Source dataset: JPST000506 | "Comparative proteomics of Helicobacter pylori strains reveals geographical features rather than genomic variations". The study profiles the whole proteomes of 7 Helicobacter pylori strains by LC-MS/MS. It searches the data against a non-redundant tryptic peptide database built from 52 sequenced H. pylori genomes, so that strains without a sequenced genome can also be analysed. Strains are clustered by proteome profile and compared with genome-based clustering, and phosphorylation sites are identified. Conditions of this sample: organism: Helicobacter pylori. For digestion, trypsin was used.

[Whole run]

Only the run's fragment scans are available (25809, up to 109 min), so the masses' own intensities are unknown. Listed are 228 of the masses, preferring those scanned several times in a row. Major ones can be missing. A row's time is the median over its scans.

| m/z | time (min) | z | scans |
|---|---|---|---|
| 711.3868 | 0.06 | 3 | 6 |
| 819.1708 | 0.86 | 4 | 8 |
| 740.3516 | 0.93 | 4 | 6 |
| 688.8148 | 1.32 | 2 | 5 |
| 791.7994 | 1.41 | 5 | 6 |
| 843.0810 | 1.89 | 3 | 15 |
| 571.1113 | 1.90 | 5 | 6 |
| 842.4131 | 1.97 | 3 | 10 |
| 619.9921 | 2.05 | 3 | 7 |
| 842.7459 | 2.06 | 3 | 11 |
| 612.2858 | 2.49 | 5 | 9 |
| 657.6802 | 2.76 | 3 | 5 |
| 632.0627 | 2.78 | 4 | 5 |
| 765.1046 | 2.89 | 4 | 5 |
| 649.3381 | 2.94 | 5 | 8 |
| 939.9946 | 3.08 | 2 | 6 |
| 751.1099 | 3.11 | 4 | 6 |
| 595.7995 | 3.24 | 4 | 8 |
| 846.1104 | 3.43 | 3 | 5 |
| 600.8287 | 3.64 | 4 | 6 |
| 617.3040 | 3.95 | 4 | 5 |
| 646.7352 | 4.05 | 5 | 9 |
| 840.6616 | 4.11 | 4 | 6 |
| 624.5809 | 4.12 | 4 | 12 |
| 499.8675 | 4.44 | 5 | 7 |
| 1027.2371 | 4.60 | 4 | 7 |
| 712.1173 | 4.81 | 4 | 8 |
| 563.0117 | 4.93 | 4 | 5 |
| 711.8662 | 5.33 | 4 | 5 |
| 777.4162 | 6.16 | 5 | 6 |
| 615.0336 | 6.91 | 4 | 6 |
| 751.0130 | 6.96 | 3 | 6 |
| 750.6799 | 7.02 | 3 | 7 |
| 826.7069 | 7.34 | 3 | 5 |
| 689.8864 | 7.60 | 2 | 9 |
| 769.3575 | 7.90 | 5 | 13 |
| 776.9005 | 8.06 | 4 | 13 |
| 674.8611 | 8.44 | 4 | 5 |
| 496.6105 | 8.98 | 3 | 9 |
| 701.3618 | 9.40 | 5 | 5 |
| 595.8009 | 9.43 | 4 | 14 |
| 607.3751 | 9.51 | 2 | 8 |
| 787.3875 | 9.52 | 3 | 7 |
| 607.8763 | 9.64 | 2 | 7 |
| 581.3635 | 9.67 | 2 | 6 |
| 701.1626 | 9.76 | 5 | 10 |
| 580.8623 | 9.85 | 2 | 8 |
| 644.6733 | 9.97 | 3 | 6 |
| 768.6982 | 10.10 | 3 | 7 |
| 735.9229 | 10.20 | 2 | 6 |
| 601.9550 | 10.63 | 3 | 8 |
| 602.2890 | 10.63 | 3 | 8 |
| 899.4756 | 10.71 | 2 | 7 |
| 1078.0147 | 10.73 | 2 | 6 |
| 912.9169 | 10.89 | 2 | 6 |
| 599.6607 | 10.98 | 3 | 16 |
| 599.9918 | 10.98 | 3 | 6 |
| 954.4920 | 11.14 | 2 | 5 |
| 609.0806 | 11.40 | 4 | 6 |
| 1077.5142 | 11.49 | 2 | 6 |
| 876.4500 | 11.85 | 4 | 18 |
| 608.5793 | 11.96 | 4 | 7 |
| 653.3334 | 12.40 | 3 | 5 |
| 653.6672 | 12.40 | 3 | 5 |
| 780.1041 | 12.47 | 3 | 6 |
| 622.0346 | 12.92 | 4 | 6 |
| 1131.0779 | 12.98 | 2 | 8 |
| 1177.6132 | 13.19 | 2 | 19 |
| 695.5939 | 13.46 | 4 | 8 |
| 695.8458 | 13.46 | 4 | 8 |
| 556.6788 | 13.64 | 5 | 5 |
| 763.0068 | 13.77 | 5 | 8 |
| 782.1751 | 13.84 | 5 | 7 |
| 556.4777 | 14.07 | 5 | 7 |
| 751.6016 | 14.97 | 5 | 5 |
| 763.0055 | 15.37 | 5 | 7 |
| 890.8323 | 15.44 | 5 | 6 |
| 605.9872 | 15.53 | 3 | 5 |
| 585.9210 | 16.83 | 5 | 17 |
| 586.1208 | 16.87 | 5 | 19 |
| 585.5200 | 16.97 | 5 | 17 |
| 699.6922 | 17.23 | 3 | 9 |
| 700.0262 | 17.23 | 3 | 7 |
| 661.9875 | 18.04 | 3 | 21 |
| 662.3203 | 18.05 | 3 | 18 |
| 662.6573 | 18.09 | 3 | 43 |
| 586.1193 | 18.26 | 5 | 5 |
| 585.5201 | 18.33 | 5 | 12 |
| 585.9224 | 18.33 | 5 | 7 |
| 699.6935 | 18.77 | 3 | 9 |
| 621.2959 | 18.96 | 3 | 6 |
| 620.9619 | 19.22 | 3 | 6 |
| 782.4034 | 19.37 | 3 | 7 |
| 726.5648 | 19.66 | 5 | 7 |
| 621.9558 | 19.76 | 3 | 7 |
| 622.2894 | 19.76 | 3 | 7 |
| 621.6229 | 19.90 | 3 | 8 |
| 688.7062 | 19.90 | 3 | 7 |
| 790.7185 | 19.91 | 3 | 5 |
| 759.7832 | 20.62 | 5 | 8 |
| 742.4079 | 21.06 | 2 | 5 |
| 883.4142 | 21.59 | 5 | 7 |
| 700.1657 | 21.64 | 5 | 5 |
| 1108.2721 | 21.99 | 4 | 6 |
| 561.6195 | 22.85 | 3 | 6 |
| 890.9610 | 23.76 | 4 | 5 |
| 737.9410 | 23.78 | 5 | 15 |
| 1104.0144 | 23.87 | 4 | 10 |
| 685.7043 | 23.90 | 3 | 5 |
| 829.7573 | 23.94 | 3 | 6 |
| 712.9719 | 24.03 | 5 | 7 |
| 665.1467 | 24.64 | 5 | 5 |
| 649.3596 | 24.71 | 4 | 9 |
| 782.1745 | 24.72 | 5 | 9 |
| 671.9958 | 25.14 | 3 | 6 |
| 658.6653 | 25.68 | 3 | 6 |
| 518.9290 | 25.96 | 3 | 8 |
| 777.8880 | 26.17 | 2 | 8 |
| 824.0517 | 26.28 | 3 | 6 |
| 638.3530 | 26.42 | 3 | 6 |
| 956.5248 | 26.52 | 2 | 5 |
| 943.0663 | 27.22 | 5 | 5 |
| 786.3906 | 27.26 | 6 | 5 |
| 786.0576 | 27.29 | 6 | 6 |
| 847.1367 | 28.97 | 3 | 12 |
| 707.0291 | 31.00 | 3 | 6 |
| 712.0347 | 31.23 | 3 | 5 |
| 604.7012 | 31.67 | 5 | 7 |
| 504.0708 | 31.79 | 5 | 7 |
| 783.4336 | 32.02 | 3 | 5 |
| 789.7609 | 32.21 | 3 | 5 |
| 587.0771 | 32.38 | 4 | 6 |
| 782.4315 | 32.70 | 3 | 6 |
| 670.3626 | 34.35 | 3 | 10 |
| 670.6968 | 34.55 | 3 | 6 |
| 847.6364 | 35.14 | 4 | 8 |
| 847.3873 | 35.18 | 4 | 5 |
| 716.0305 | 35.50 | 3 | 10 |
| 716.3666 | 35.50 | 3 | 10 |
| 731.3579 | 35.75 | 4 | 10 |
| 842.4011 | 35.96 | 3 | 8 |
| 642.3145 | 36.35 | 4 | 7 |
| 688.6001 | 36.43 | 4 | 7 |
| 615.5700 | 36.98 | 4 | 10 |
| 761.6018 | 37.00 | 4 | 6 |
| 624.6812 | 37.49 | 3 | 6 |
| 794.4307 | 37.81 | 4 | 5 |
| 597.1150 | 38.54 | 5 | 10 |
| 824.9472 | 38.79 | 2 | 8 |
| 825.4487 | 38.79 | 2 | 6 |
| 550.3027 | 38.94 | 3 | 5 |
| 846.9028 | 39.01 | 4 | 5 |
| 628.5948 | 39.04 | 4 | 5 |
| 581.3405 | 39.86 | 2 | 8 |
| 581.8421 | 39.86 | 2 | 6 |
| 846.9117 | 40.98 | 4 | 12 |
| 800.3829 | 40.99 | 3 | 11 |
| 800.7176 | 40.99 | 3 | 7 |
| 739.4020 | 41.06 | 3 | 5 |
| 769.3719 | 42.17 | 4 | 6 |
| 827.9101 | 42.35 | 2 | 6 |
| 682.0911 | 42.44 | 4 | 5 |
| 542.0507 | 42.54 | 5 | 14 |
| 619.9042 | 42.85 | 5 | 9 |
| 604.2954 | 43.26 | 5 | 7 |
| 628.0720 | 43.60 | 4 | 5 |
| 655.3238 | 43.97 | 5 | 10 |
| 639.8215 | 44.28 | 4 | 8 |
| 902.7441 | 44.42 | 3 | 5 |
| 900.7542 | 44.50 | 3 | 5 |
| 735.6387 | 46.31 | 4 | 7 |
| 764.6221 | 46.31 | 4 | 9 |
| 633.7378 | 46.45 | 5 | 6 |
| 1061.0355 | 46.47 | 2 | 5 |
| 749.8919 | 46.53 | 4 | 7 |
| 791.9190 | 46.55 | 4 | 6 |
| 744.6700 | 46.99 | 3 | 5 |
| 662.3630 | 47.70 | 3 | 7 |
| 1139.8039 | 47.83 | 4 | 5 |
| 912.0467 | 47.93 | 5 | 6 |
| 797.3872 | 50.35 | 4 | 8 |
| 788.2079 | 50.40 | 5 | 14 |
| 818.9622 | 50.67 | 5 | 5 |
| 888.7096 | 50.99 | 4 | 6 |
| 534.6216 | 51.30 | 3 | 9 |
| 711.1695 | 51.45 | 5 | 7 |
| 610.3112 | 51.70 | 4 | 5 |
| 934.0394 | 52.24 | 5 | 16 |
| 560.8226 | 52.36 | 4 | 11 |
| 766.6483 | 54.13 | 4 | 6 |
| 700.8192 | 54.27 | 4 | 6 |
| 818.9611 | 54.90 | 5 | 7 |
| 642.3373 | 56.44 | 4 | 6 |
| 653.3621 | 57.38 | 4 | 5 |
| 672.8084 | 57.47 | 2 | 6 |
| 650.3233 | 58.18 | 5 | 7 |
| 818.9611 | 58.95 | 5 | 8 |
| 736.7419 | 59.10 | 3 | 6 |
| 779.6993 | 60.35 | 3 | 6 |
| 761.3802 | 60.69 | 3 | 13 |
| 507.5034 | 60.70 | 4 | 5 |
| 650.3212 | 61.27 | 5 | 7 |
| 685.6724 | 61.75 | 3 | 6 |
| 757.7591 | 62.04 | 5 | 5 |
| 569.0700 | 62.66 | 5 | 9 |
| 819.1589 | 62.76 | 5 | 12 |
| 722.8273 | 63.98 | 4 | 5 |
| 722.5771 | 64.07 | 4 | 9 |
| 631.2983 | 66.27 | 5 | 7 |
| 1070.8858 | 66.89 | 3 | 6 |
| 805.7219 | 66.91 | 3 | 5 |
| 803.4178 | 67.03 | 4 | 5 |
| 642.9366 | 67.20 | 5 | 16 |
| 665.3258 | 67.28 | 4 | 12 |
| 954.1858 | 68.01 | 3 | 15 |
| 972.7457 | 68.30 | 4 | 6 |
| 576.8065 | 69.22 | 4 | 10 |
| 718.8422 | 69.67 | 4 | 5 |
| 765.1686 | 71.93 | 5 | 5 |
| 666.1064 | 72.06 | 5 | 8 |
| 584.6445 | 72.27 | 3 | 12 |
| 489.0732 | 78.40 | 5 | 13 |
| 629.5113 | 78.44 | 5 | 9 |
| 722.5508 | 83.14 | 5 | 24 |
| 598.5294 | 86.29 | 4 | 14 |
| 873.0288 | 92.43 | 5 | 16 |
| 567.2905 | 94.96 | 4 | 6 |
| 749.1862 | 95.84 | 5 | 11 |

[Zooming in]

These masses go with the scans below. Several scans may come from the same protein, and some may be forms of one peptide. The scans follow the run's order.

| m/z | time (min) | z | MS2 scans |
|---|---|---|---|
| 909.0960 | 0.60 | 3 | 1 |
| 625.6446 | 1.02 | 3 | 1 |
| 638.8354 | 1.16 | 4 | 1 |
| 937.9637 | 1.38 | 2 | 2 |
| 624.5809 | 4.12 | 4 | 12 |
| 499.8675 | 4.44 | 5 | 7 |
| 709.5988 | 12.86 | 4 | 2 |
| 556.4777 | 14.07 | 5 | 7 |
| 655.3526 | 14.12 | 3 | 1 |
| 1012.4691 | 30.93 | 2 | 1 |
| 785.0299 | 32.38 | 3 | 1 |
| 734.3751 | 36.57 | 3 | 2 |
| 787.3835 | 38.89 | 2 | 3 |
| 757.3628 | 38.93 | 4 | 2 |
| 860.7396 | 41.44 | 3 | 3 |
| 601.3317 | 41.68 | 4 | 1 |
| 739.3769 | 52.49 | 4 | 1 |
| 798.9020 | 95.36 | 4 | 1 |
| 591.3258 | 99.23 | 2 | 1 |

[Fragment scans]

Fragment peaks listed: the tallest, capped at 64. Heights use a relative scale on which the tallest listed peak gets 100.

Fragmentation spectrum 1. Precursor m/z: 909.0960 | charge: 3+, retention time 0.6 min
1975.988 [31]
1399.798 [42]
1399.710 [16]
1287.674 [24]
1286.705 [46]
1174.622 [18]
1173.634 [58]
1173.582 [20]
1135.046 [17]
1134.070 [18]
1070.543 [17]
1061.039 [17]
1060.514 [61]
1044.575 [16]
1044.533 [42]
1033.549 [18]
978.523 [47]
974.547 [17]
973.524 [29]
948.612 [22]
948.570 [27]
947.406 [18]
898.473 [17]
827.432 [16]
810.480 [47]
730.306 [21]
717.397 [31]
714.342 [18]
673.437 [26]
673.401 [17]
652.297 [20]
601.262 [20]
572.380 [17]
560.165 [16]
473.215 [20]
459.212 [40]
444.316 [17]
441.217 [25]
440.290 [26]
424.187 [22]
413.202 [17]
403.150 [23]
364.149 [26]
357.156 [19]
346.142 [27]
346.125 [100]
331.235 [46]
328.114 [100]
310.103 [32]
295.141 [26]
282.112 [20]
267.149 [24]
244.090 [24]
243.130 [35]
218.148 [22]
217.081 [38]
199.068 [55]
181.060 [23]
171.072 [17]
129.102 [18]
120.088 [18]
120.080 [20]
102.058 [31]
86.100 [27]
Assignments: 218.148 y2; 331.235 y3; 444.316 y4; 572.380 y5; 673.437 y6; 810.480 y7; 1044.575 y9; 1173.634 y10; 1286.705 y11; 1399.798 y12; 1975.988 y17; 1060.514 y19++; 1134.070 y20++; 217.081 b2; 346.125 b3; 459.212 b4; 129.102 y1-H2O; 199.068 b2-H2O; 328.114 b3-H2O; 346.142 internal EAY-H2O; 364.149 internal EAY; 473.215 internal AYHT; 120.080 F immonium
Ranked matches:
1. ESEIFGSN(deam)SMNELLEAYHTQILAK | 60%
2. ESEIFGSNSMN(deam)ELLEAYHTQILAK | 30%
Source protein: Iron-sulfur cluster carrier protein (HGK51_01075, A0ABD7CBP1)

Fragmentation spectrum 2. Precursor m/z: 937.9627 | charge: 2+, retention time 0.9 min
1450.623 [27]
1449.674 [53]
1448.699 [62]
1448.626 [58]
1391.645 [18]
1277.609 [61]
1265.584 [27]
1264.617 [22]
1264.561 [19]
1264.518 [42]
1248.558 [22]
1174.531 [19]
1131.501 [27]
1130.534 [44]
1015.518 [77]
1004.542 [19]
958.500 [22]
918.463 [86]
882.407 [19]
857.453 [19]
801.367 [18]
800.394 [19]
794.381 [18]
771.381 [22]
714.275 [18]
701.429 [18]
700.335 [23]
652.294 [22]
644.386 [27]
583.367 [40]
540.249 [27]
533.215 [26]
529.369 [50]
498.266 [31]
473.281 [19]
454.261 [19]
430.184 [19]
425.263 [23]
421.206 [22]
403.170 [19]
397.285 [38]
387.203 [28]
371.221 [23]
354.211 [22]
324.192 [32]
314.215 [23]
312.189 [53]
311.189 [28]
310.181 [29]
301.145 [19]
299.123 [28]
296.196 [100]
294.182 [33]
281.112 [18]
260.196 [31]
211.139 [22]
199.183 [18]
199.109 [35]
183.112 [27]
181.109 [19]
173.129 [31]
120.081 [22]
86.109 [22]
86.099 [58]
Assignments: 260.196 y2; 529.369 y5; 644.386 y6; 701.429 y7; 918.463 y9; 1264.561 y11; 312.189 b3; 771.381 b6; 1174.531 b9; 294.182 b3-H2O; 498.266 internal PTLW; 86.099 L/I immonium
Ranked matches:
1. IPTLWC(cam)WGC(cam)GDGVILK | 90%
Source protein: OorB subunit of 2-oxoglutarate:acceptor oxidoreductase (oorB, O68229)

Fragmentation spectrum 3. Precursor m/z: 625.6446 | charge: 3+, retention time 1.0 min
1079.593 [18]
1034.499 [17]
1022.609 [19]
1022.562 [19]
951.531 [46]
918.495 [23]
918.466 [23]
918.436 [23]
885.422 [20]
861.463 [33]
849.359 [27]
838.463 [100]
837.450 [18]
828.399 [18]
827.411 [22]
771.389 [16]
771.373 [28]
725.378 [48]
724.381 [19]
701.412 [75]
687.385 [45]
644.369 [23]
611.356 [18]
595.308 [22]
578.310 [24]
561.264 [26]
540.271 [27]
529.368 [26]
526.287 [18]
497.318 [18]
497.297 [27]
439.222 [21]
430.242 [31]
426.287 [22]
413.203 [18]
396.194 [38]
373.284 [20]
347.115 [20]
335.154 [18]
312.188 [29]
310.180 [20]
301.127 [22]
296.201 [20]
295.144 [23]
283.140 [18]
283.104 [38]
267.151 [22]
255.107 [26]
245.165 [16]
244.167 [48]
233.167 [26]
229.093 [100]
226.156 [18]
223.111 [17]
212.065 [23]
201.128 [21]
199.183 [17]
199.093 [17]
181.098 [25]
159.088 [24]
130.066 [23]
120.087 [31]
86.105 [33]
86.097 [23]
Same neutral mass as scan 2, at another charge and at about the same time. Shared peaks include scan 2's b3, b6, y5, y7 and y9.
Assignments: 373.284 y3; 529.368 y5; 701.412 y7; 861.463 y8; 918.466 y9; 312.188 b3; 611.356 b5; 771.389 b6; 86.097 L/I immonium
Ranked matches:
1. IPTLWC(cam)WGC(cam)GDGVILK | 90%
Source protein: OorB subunit of 2-oxoglutarate:acceptor oxidoreductase (oorB, O68229)

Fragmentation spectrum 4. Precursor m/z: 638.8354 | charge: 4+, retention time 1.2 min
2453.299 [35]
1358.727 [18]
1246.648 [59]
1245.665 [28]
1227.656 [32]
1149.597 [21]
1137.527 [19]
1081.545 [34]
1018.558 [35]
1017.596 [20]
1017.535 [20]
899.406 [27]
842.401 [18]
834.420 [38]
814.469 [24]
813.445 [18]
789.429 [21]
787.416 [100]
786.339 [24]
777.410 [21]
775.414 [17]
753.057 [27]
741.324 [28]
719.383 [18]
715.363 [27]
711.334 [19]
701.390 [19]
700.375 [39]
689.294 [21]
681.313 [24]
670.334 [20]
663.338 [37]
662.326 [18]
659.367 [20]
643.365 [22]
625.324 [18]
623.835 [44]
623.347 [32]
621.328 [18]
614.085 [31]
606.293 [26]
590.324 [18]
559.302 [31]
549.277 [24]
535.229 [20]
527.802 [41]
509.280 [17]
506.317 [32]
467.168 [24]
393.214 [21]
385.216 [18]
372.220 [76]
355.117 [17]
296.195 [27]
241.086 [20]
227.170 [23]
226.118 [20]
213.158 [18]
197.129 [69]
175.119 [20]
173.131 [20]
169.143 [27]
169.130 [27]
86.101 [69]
Assignments: 175.119 y1; 506.317 y4; 643.365 y5; 1245.665 y10; 1358.727 y11; 715.363 y17+++; 753.057 y18+++; 2453.299 y20; 197.129 b2; 296.195 b3; 701.390 b6; 1081.545 b9
Ranked matches:
1. VPVIYEENHLLPM(cam)GFIHLAFR | 20%
2. VPVIYEENHLLPMGFIH(cam)LAFR | 10%
Source protein: Non-peptidase homolog YmxG (ymxG, O25371), if the peptide is right

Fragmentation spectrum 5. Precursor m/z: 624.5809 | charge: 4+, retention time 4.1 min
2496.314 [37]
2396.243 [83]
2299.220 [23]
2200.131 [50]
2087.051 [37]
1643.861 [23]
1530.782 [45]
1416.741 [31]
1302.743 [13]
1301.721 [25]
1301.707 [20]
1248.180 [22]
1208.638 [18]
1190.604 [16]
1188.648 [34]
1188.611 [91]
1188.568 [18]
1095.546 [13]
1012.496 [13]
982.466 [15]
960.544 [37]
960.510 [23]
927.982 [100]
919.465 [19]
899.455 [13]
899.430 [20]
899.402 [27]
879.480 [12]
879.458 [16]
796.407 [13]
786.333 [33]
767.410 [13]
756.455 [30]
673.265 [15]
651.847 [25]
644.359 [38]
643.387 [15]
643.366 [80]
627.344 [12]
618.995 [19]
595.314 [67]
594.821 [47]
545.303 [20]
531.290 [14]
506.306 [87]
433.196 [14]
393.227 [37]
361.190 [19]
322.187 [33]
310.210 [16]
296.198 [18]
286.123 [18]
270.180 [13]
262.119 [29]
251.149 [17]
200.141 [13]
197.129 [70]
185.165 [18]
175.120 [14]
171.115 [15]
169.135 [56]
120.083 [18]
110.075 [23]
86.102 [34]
Assignments: 175.120 y1; 322.187 y2; 393.227 y3; 506.306 y4; 643.366 y5; 756.455 y6; 960.544 y8; 1188.648 y10; 594.821 y10++; 1301.721 y11; 2087.051 y17; 2200.131 y18; 2299.220 y19; 2396.243 y20; 197.129 b2; 296.198 b3; 169.135 a2; 251.149 internal HL; 286.123 internal PMG; 120.083 F immonium
Ranked matches:
1. VPVIYEENHLLPMGFIHLAFR | 99%
Source protein: Non-peptidase homolog YmxG (ymxG, O25371)

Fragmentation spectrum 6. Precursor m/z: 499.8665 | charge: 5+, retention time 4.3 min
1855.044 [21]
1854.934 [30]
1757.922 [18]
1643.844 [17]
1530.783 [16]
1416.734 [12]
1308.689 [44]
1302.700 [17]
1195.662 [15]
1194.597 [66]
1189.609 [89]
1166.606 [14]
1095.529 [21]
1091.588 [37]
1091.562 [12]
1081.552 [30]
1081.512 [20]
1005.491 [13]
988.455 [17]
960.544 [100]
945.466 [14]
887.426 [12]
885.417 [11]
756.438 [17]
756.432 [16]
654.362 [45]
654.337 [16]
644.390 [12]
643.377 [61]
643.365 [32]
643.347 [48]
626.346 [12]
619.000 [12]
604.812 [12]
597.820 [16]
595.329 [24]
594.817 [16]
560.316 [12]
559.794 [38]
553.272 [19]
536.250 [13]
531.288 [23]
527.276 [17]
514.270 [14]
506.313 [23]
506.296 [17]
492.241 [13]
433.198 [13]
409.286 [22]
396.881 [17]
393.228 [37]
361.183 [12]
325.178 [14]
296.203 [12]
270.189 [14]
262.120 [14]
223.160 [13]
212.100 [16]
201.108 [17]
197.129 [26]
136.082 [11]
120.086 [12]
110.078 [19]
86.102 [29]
Same neutral mass as scan 5, at another charge and at about the same time. The peaks in common include scan 5's b2, y3, y4, y5, y6, y8 and y10++.
Assignments: 393.228 y3; 506.313 y4; 643.365 y5; 756.438 y6; 960.544 y8; 1091.588 y9; 594.817 y10++; 396.881 y10+++; 197.129 b2; 409.286 b4; 1081.512 b9; 1194.597 b10; 597.820 b10++; 654.362 b11++; 626.346 y5-NH3; 1091.562 y18-H2O++; 1189.609 y20-H2O++
Ranked matches:
1. VPVIYEENHLLPMGFIHLAFR | 99%
Source protein: Non-peptidase homolog YmxG (ymxG, O25371)

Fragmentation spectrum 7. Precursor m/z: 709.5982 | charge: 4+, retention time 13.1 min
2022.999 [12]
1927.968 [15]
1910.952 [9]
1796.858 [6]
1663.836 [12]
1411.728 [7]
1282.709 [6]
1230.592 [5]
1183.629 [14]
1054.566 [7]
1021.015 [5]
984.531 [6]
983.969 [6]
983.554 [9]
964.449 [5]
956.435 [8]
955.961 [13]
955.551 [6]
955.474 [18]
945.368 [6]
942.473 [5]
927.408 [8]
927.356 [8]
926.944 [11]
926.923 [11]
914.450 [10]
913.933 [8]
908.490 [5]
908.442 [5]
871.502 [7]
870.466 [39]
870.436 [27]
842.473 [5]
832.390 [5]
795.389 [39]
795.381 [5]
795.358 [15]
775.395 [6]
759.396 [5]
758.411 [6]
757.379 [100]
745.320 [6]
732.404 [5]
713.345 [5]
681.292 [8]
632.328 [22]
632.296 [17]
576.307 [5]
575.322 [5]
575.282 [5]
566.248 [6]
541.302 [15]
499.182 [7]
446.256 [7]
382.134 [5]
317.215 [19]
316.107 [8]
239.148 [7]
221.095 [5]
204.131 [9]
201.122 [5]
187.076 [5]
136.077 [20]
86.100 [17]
Assignments: nothing assigned
Ranked matches: none found

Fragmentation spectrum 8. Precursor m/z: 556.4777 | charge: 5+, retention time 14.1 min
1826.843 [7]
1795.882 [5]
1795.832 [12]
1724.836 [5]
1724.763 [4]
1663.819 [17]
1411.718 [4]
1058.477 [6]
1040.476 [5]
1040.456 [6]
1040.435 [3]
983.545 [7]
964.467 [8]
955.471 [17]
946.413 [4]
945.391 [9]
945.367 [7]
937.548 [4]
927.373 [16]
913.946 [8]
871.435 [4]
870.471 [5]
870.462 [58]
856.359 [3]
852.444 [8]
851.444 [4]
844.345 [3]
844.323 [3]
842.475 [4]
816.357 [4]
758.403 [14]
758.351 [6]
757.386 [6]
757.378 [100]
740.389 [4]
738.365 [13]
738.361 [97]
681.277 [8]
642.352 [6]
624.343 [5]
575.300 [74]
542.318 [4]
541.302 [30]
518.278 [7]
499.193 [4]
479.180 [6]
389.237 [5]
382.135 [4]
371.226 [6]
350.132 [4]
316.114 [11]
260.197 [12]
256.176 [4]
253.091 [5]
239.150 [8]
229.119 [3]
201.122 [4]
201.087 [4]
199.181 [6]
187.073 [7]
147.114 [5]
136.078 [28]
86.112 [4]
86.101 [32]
Assignments: 147.114 y1; 260.197 y2; 389.237 y3; 518.278 y4; 575.300 y5; 738.365 y6; 851.444 y7; 1795.832 y15; 256.176 b2; 541.302 b5; 642.352 b6; 757.386 b7; 870.471 b8; 983.545 b9; 1411.718 b13; 1663.819 b15; 913.946 b16++; 964.467 b17++; 371.226 y3-H2O; 239.150 b2-NH3; 624.343 b6-H2O; 852.444 b8-H2O; 955.471 b17-H2O++; 316.114 internal GEE; 350.132 internal YGE; 382.135 internal EHD; 136.078 Y immonium
Ranked matches:
1. VRLGDTDLIAEVEHDYTIYGEELK | 99%
Source protein: Urease subunit beta (ureB, P69996)

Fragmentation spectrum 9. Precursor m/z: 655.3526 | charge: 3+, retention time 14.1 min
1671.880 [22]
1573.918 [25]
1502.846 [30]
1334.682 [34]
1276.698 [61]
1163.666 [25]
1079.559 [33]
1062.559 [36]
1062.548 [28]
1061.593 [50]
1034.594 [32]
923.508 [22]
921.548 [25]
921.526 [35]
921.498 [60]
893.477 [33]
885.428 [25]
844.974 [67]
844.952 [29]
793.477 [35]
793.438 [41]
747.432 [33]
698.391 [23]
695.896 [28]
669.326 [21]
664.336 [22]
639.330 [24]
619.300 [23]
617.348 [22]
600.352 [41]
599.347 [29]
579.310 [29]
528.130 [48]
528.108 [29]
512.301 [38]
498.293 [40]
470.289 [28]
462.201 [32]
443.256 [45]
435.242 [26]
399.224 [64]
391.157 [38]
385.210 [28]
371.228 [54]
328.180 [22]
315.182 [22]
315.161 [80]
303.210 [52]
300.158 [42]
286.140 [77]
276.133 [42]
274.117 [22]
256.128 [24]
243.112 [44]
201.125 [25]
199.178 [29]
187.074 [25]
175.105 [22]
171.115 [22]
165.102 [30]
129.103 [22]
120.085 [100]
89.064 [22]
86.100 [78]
Assignments: 303.210 y2; 921.526 y7; 1034.594 y8; 1276.698 y10; 1502.846 y12; 1573.918 y13; 844.974 y14++; 276.133 b2; 391.157 b3; 462.201 b4; 1671.880 y14-NH3
Ranked matches:
1. FQDALINQIQTIFEKR | 90%
Source protein: Neuraminyllactose-binding hemagglutinin (BB468_07300, A0AB36S200)

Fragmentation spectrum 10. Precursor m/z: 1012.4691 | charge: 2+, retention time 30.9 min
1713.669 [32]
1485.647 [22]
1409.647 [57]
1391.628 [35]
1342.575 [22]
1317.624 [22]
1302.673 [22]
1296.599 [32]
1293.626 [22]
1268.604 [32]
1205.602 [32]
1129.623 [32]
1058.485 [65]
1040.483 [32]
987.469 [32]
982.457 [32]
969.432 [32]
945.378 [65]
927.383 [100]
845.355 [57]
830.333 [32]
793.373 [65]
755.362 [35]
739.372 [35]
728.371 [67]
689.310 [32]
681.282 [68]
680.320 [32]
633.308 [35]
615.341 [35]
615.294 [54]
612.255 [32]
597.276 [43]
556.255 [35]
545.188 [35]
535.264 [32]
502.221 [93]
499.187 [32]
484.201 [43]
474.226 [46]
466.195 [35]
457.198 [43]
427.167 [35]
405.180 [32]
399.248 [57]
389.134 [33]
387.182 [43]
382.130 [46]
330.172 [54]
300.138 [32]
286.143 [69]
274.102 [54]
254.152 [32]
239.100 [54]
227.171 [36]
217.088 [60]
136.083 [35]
Assignments: 239.100 y2; 1296.599 y11; 1409.647 y12; 286.143 b3; 387.182 b4; 502.221 b5; 615.294 b6; 728.371 b7; 1293.626 b12; 1391.628 y12-H2O; 484.201 b5-H2O; 597.276 b6-H2O; 274.102 internal GDT; 382.130 internal EHD
Ranked matches:
1. LGDTDLIAEVEHDYTIYG | 80%
Source protein: Urease subunit beta (ureB, P69996), if the peptide is right

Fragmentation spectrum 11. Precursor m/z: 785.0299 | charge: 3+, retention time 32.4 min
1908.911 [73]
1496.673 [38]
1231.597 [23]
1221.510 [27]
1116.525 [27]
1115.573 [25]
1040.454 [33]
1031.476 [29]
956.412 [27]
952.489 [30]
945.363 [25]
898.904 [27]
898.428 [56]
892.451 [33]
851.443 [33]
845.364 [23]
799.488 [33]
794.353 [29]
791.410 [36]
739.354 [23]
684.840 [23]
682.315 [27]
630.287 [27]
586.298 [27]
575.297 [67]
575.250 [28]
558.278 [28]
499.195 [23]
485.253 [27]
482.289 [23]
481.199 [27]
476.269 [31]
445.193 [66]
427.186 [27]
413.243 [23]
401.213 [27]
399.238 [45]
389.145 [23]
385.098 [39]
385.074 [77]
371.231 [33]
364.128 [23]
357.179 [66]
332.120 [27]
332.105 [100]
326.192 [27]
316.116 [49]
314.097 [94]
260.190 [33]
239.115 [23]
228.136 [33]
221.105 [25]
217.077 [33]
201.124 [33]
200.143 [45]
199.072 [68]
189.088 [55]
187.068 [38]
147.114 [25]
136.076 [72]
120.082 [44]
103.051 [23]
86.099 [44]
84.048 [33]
Against scan 8, this peptide measures about 425.28 Da lighter. The peaks in common include scan 8's y1, y5 and y7. Moved by the same mass: scan 8's b7 to 332.105 (b3 here), b8 to 445.193 (b4 here).
Assignments: 147.114 y1; 575.297 y5; 851.443 y7; 952.489 y8; 1115.573 y9; 1496.673 y12; 898.428 y15++; 1908.911 y16; 217.077 b2; 332.105 b3; 445.193 b4; 558.278 b5; 371.231 y3-H2O; 199.072 b2-H2O; 314.097 b3-H2O; 427.186 b4-H2O; 189.088 a2; 481.199 internal VEHD; 86.099 L/I immonium; 136.076 Y immonium
Ranked matches:
1. DTDLIAEVEHDYTIYGEELK | 90%
Source protein: Urease subunit beta (ureB, P69996)

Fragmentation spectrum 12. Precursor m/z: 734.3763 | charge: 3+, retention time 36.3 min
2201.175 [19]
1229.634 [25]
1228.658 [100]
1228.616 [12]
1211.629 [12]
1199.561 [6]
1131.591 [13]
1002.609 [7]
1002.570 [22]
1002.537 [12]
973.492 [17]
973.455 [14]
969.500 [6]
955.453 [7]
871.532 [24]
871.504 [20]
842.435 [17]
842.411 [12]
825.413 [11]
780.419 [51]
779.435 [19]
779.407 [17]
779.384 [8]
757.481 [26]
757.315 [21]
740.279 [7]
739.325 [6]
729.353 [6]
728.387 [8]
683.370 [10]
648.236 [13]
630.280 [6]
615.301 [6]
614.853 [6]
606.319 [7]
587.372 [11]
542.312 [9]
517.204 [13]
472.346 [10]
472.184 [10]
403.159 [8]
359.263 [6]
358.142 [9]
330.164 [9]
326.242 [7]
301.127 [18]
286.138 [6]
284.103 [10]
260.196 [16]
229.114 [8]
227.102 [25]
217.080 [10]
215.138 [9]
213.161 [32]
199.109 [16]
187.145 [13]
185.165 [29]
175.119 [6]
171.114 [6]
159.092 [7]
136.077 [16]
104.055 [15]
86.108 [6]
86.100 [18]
Assignments: 260.196 y2; 359.263 y3; 472.346 y4; 587.372 y5; 757.481 y7; 871.532 y8; 1002.570 y9; 1131.591 y10; 1228.658 y11; 213.161 b2; 326.242 b3; 542.312 b5; 728.387 b6; 842.435 b7; 973.492 b8; 1199.561 b10; 1211.629 y11-NH3; 606.319 y11-NH3++; 825.413 b7-NH3; 955.453 b8-H2O; 185.165 a2; 187.145 internal IT-CO; 215.138 internal IT; 217.080 internal TD; 227.102 internal PE; 286.138 internal GLD; 301.127 internal WN; 330.164 internal ITD; 358.142 internal MPE; 403.159 internal TDW; 472.184 internal NMPE; 517.204 internal TDWN; 104.055 M immonium; 159.092 W immonium
Ranked matches:
1. VLITDWNMPEMNGLDLVIK | 99%
Source protein: Response regulator (F7218_01385, A0A0J8HCK5)

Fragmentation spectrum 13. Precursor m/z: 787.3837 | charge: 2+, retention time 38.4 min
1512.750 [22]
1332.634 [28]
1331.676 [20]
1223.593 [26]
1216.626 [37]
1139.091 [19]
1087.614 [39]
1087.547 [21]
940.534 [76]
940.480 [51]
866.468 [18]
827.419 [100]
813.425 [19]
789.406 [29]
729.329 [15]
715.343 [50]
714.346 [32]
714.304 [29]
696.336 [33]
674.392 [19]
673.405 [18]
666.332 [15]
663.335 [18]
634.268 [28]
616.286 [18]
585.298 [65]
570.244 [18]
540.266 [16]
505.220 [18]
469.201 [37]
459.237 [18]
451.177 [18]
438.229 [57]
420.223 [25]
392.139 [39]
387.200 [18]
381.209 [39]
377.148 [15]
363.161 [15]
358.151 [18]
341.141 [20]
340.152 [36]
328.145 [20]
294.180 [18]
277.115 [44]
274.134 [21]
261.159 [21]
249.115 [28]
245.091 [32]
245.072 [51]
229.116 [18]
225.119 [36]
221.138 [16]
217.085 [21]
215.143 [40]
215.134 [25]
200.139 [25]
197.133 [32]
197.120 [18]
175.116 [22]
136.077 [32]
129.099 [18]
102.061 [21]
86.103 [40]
Assignments: 294.180 y2; 381.209 y3; 438.229 y4; 585.298 y5; 714.346 y6; 827.419 y7; 1216.626 y10; 1331.676 y11; 666.332 y11++; 634.268 b5; 420.223 y4-H2O; 696.336 y6-H2O; 225.119 b2-H2O; 340.152 b3-H2O; 469.201 b4-H2O; 729.329 b6-H2O; 215.143 a2
Ranked matches:
1. ELDEFLLEFGSFK | 99%
Source protein: CopG family transcriptional regulator (RGC63_01100, A0AAW9KBT5)

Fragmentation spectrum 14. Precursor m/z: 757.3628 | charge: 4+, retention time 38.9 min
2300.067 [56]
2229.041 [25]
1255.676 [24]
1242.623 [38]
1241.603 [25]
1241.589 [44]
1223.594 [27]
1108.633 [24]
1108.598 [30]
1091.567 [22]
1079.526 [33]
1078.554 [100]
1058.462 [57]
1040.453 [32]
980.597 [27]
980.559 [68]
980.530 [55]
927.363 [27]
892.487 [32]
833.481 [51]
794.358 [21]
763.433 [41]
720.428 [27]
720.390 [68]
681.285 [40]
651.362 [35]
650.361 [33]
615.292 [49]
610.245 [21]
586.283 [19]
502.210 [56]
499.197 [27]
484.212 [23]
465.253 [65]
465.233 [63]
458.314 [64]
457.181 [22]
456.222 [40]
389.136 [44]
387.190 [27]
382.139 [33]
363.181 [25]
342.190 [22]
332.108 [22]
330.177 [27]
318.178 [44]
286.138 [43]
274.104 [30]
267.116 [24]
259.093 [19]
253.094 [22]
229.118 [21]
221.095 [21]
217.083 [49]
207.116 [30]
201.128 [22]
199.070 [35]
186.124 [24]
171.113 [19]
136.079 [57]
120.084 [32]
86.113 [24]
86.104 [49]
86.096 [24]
Assignments: 318.178 y4; 465.253 y5; 650.361 y6; 763.433 y7; 892.487 y8; 1078.554 y10; 1241.603 y11; 171.113 b2; 286.138 b3; 387.190 b4; 502.210 b5; 615.292 b6; 186.124 y2-H2O; 1223.594 y11-H2O; 484.212 b5-H2O; 274.104 internal GDT; 332.108 internal DTD; 86.096 L/I immonium
Ranked matches:
1. LGDTDLIAEVEHDYTIYGEELK(cam)FGGGK | 40%
Source protein: Urease subunit beta (ureB, P69996), if the peptide is right

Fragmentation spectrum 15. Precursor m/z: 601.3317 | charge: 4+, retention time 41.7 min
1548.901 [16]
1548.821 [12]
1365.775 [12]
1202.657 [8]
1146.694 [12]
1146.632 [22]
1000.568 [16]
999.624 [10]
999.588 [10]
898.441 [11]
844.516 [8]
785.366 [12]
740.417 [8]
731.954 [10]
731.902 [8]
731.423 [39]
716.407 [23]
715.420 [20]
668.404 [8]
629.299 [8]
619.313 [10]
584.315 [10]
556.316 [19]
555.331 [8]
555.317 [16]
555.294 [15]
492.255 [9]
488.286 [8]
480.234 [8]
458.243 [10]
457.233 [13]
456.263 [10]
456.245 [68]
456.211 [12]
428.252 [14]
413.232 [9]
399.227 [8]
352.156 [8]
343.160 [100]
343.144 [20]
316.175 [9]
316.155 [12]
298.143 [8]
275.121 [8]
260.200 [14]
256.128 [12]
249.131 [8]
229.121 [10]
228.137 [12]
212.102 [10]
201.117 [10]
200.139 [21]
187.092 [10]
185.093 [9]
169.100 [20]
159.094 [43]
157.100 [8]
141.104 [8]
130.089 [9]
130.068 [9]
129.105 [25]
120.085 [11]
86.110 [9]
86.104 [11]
Assignments: 260.200 y2; 715.420 y6; 999.588 y9; 1146.694 y10; 731.423 y13++; 1548.901 y14; 157.100 b1; 228.137 b2; 343.160 b3; 456.245 b4; 555.317 b5; 668.404 b6; 130.089 y1-NH3; 129.105 a1; 200.139 a2; 428.252 a4; 343.144 internal PNM; 399.227 internal ADLV; 159.094 W immonium
Ranked matches:
1. (cam)-VADLVLWSPAFFGVKPNMIIK | 90%
Source protein: Urease subunit beta (ureB, P69996)

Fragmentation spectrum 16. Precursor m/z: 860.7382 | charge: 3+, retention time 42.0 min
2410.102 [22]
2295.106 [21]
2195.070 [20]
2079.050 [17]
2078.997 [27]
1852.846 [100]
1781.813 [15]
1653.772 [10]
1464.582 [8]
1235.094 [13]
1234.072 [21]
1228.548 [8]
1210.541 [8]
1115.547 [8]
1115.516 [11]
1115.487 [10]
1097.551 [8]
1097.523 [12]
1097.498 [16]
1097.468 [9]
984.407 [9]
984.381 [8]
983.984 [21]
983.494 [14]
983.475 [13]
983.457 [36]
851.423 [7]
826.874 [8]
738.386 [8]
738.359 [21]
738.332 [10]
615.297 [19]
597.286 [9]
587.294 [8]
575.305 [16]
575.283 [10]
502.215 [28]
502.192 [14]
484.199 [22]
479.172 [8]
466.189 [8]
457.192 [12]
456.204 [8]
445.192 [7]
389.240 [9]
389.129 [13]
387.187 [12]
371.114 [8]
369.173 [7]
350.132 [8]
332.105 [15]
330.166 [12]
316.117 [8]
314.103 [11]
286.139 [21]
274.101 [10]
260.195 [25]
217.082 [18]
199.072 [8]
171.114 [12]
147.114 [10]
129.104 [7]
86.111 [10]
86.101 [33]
Assignments: 147.114 y1; 260.195 y2; 389.240 y3; 575.305 y5; 738.359 y6; 1115.547 y9; 1781.813 y14; 1852.846 y15; 983.475 y16++; 2079.050 y17; 1097.523 y18++; 2295.106 y19; 2410.102 y20; 1234.072 y21++; 171.114 b2; 286.139 b3; 387.187 b4; 502.215 b5; 615.297 b6; 1097.551 y9-H2O; 369.173 b4-H2O; 484.199 b5-H2O; 597.286 b6-H2O; 199.072 internal DT-H2O; 217.082 internal DT; 274.101 internal GDT; 330.166 internal TDL; 332.105 internal DTD; 350.132 internal YGE; 389.129 internal GDTD; 445.192 internal DTDL; 983.984 y16++ isotope
Ranked matches:
1. LGDTDLIAEVEH(cam)DYTIYGEELK | 50%
2. LGDTDLIAEVE(cam)HDYTIYGEELK | 10%
3. LGDTDLIAE(cam)VEHDYTIYGEELK | 10%
4. LGDTDLIAEVEHD(cam)YTIYGEELK | 10%
Source protein: Urease subunit beta (ureB, P69996), if the peptide is right

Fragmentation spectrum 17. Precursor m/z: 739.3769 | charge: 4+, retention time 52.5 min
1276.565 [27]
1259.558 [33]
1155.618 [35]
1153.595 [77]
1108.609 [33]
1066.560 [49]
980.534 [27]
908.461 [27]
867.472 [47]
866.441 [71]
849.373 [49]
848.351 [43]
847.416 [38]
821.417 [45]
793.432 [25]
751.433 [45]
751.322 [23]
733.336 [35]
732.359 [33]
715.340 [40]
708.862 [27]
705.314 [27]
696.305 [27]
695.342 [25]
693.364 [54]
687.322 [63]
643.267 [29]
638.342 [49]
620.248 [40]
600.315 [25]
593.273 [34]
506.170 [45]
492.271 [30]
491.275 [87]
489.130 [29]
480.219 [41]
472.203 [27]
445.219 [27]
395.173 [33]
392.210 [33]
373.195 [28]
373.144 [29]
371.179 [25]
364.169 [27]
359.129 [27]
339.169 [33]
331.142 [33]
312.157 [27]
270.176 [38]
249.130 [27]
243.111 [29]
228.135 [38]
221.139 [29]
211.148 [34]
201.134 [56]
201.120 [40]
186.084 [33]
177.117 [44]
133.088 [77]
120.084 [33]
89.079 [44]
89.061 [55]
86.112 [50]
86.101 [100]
Assignments: nothing assigned
Ranked matches: unidentified

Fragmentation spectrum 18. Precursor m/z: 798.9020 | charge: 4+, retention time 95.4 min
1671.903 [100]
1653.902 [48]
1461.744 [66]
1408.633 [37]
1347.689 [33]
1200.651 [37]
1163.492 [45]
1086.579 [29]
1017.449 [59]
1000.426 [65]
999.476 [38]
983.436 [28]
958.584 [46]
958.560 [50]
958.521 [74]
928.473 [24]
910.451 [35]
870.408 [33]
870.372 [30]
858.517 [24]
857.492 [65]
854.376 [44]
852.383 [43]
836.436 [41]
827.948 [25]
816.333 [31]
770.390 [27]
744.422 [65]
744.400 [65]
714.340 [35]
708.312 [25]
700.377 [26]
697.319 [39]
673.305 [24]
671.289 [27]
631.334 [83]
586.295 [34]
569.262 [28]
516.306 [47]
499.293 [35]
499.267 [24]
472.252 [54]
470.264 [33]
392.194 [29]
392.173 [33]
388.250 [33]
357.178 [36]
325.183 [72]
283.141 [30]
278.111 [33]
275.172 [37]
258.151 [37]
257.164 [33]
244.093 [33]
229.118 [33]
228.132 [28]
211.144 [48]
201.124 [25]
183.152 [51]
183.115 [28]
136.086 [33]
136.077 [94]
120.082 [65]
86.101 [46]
Assignments: 275.172 y2; 388.250 y3; 516.306 y4; 631.334 y5; 744.422 y6; 857.492 y7; 958.560 y8; 1200.651 y10; 1461.744 y12; 1671.903 y14; 836.436 y14++; 228.132 b2; 870.408 b7; 1017.449 b8; 1408.633 b11; 499.293 y4-NH3; 1653.902 y14-H2O; 827.948 y14-NH3++; 852.383 b7-H2O; 999.476 b8-H2O; 1000.426 b8-NH3; 1163.492 b9-NH3; 201.124 internal LD-CO; 211.144 internal LP; 229.118 internal LD; 244.093 internal DQ; 278.111 internal YN; 325.183 internal PLN; 472.252 internal PLNF; 586.295 internal PLNFN; 120.082 F immonium; 136.077 Y immonium
Ranked matches:
1. LNTTYNYFYLDLPLNFNQTLLDQIQK | 99%
Source protein: a variant or close relative of Non-peptidase homolog YmxG (ymxG, O25371)

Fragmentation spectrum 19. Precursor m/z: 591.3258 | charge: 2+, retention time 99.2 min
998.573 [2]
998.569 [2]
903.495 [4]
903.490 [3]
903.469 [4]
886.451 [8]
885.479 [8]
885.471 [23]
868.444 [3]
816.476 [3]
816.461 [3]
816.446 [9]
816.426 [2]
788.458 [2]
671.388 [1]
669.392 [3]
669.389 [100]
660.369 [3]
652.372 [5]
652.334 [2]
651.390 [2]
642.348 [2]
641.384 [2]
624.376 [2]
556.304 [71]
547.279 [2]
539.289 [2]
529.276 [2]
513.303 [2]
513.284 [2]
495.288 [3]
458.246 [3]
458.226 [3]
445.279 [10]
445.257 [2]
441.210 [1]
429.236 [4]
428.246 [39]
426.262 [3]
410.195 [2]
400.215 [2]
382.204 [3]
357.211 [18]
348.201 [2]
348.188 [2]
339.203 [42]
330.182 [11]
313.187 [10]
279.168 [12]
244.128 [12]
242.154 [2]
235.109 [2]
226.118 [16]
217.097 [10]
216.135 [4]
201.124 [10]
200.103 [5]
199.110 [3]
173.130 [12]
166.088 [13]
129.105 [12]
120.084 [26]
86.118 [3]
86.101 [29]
Assignments: 166.088 y1; 279.168 y2; 244.128 b2; 357.211 b3; 428.246 b4; 556.304 b5; 669.392 b6; 816.461 b7; 903.495 b8; 348.188 y3-H2O; 226.118 b2-H2O; 339.203 b3-H2O; 539.289 b5-NH3; 651.390 b6-H2O; 652.372 b6-NH3; 885.479 b8-H2O; 886.451 b8-NH3; 998.569 b9-H2O; 216.135 a2; 788.458 a7; 173.130 internal SL-CO; 200.103 internal AQ; 201.124 internal SL; 217.097 internal FS-H2O; 235.109 internal FS; 313.187 internal LAQ; 400.215 internal SLAQ
Ranked matches:
1. (cam)-VSLAQLFSIF | 75%
Source protein: Urease subunit beta (ureB, P69996), if the peptide is right

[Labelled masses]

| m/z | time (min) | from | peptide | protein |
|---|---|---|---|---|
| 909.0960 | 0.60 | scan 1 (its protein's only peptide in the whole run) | ESEIFGSN(deam)SMNELLEAYHTQILAK (site uncertain) | Iron-sulfur cluster carrier protein (A0ABD7CBP1) (rests on one peptide) |
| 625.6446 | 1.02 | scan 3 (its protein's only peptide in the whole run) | IPTLWC(cam)WGC(cam)GDGVILK | oorB (rests on one peptide) |
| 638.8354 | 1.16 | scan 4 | VPVIYEENHLLPM(cam)GFIHLAFR (only a guess) | ymxG, if the peptide is right |
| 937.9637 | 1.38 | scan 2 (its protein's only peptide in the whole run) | IPTLWC(cam)WGC(cam)GDGVILK | oorB (rests on one peptide) |
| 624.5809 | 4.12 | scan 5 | VPVIYEENHLLPMGFIHLAFR | ymxG |
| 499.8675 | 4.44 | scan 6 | VPVIYEENHLLPMGFIHLAFR | ymxG |
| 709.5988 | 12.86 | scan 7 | unknown | - |
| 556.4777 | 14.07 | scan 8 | VRLGDTDLIAEVEHDYTIYGEELK | ureB |
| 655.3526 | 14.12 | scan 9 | FQDALINQIQTIFEKR | Neuraminyllactose-binding hemagglutinin (A0AB36S200) |
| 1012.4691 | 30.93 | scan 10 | LGDTDLIAEVEHDYTIYG (uncertain) | ureB, if the peptide is right |
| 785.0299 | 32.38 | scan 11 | DTDLIAEVEHDYTIYGEELK | ureB |
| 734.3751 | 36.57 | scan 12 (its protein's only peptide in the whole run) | VLITDWNMPEMNGLDLVIK | Response regulator (A0A0J8HCK5) (rests on one peptide) |
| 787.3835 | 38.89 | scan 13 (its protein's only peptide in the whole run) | ELDEFLLEFGSFK | CopG family transcriptional regulator (A0AAW9KBT5) (rests on one peptide) |
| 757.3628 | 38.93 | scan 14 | LGDTDLIAEVEHDYTIYGEELK(cam)FGGGK (only a guess) | ureB, if the peptide is right |
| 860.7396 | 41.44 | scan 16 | LGDTDLIAEVEH(cam)DYTIYGEELK (only a guess) | ureB, if the peptide is right |
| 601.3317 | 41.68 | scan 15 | (cam)-VADLVLWSPAFFGVKPNMIIK | ureB |
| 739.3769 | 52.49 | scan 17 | unknown | - |
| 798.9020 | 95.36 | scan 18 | LNTTYNYFYLDLPLNFNQTLLDQIQK | a variant or close relative of ymxG |
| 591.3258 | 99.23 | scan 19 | (cam)-VSLAQLFSIF (uncertain) | ureB, if the peptide is right |

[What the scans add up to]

- Scans 5, 6 and 18: 2 peptides of Non-peptidase homolog YmxG (ymxG, O25371) or of its close relatives. Scan 4 may belong here too.
- Scans 8, 11 and 15: 3 peptides of Urease subunit beta (ureB, P69996). These scans cover residues 21-44 and 431-451 of its 569 residues. Scans 10, 14, 16 and 19 may belong here too.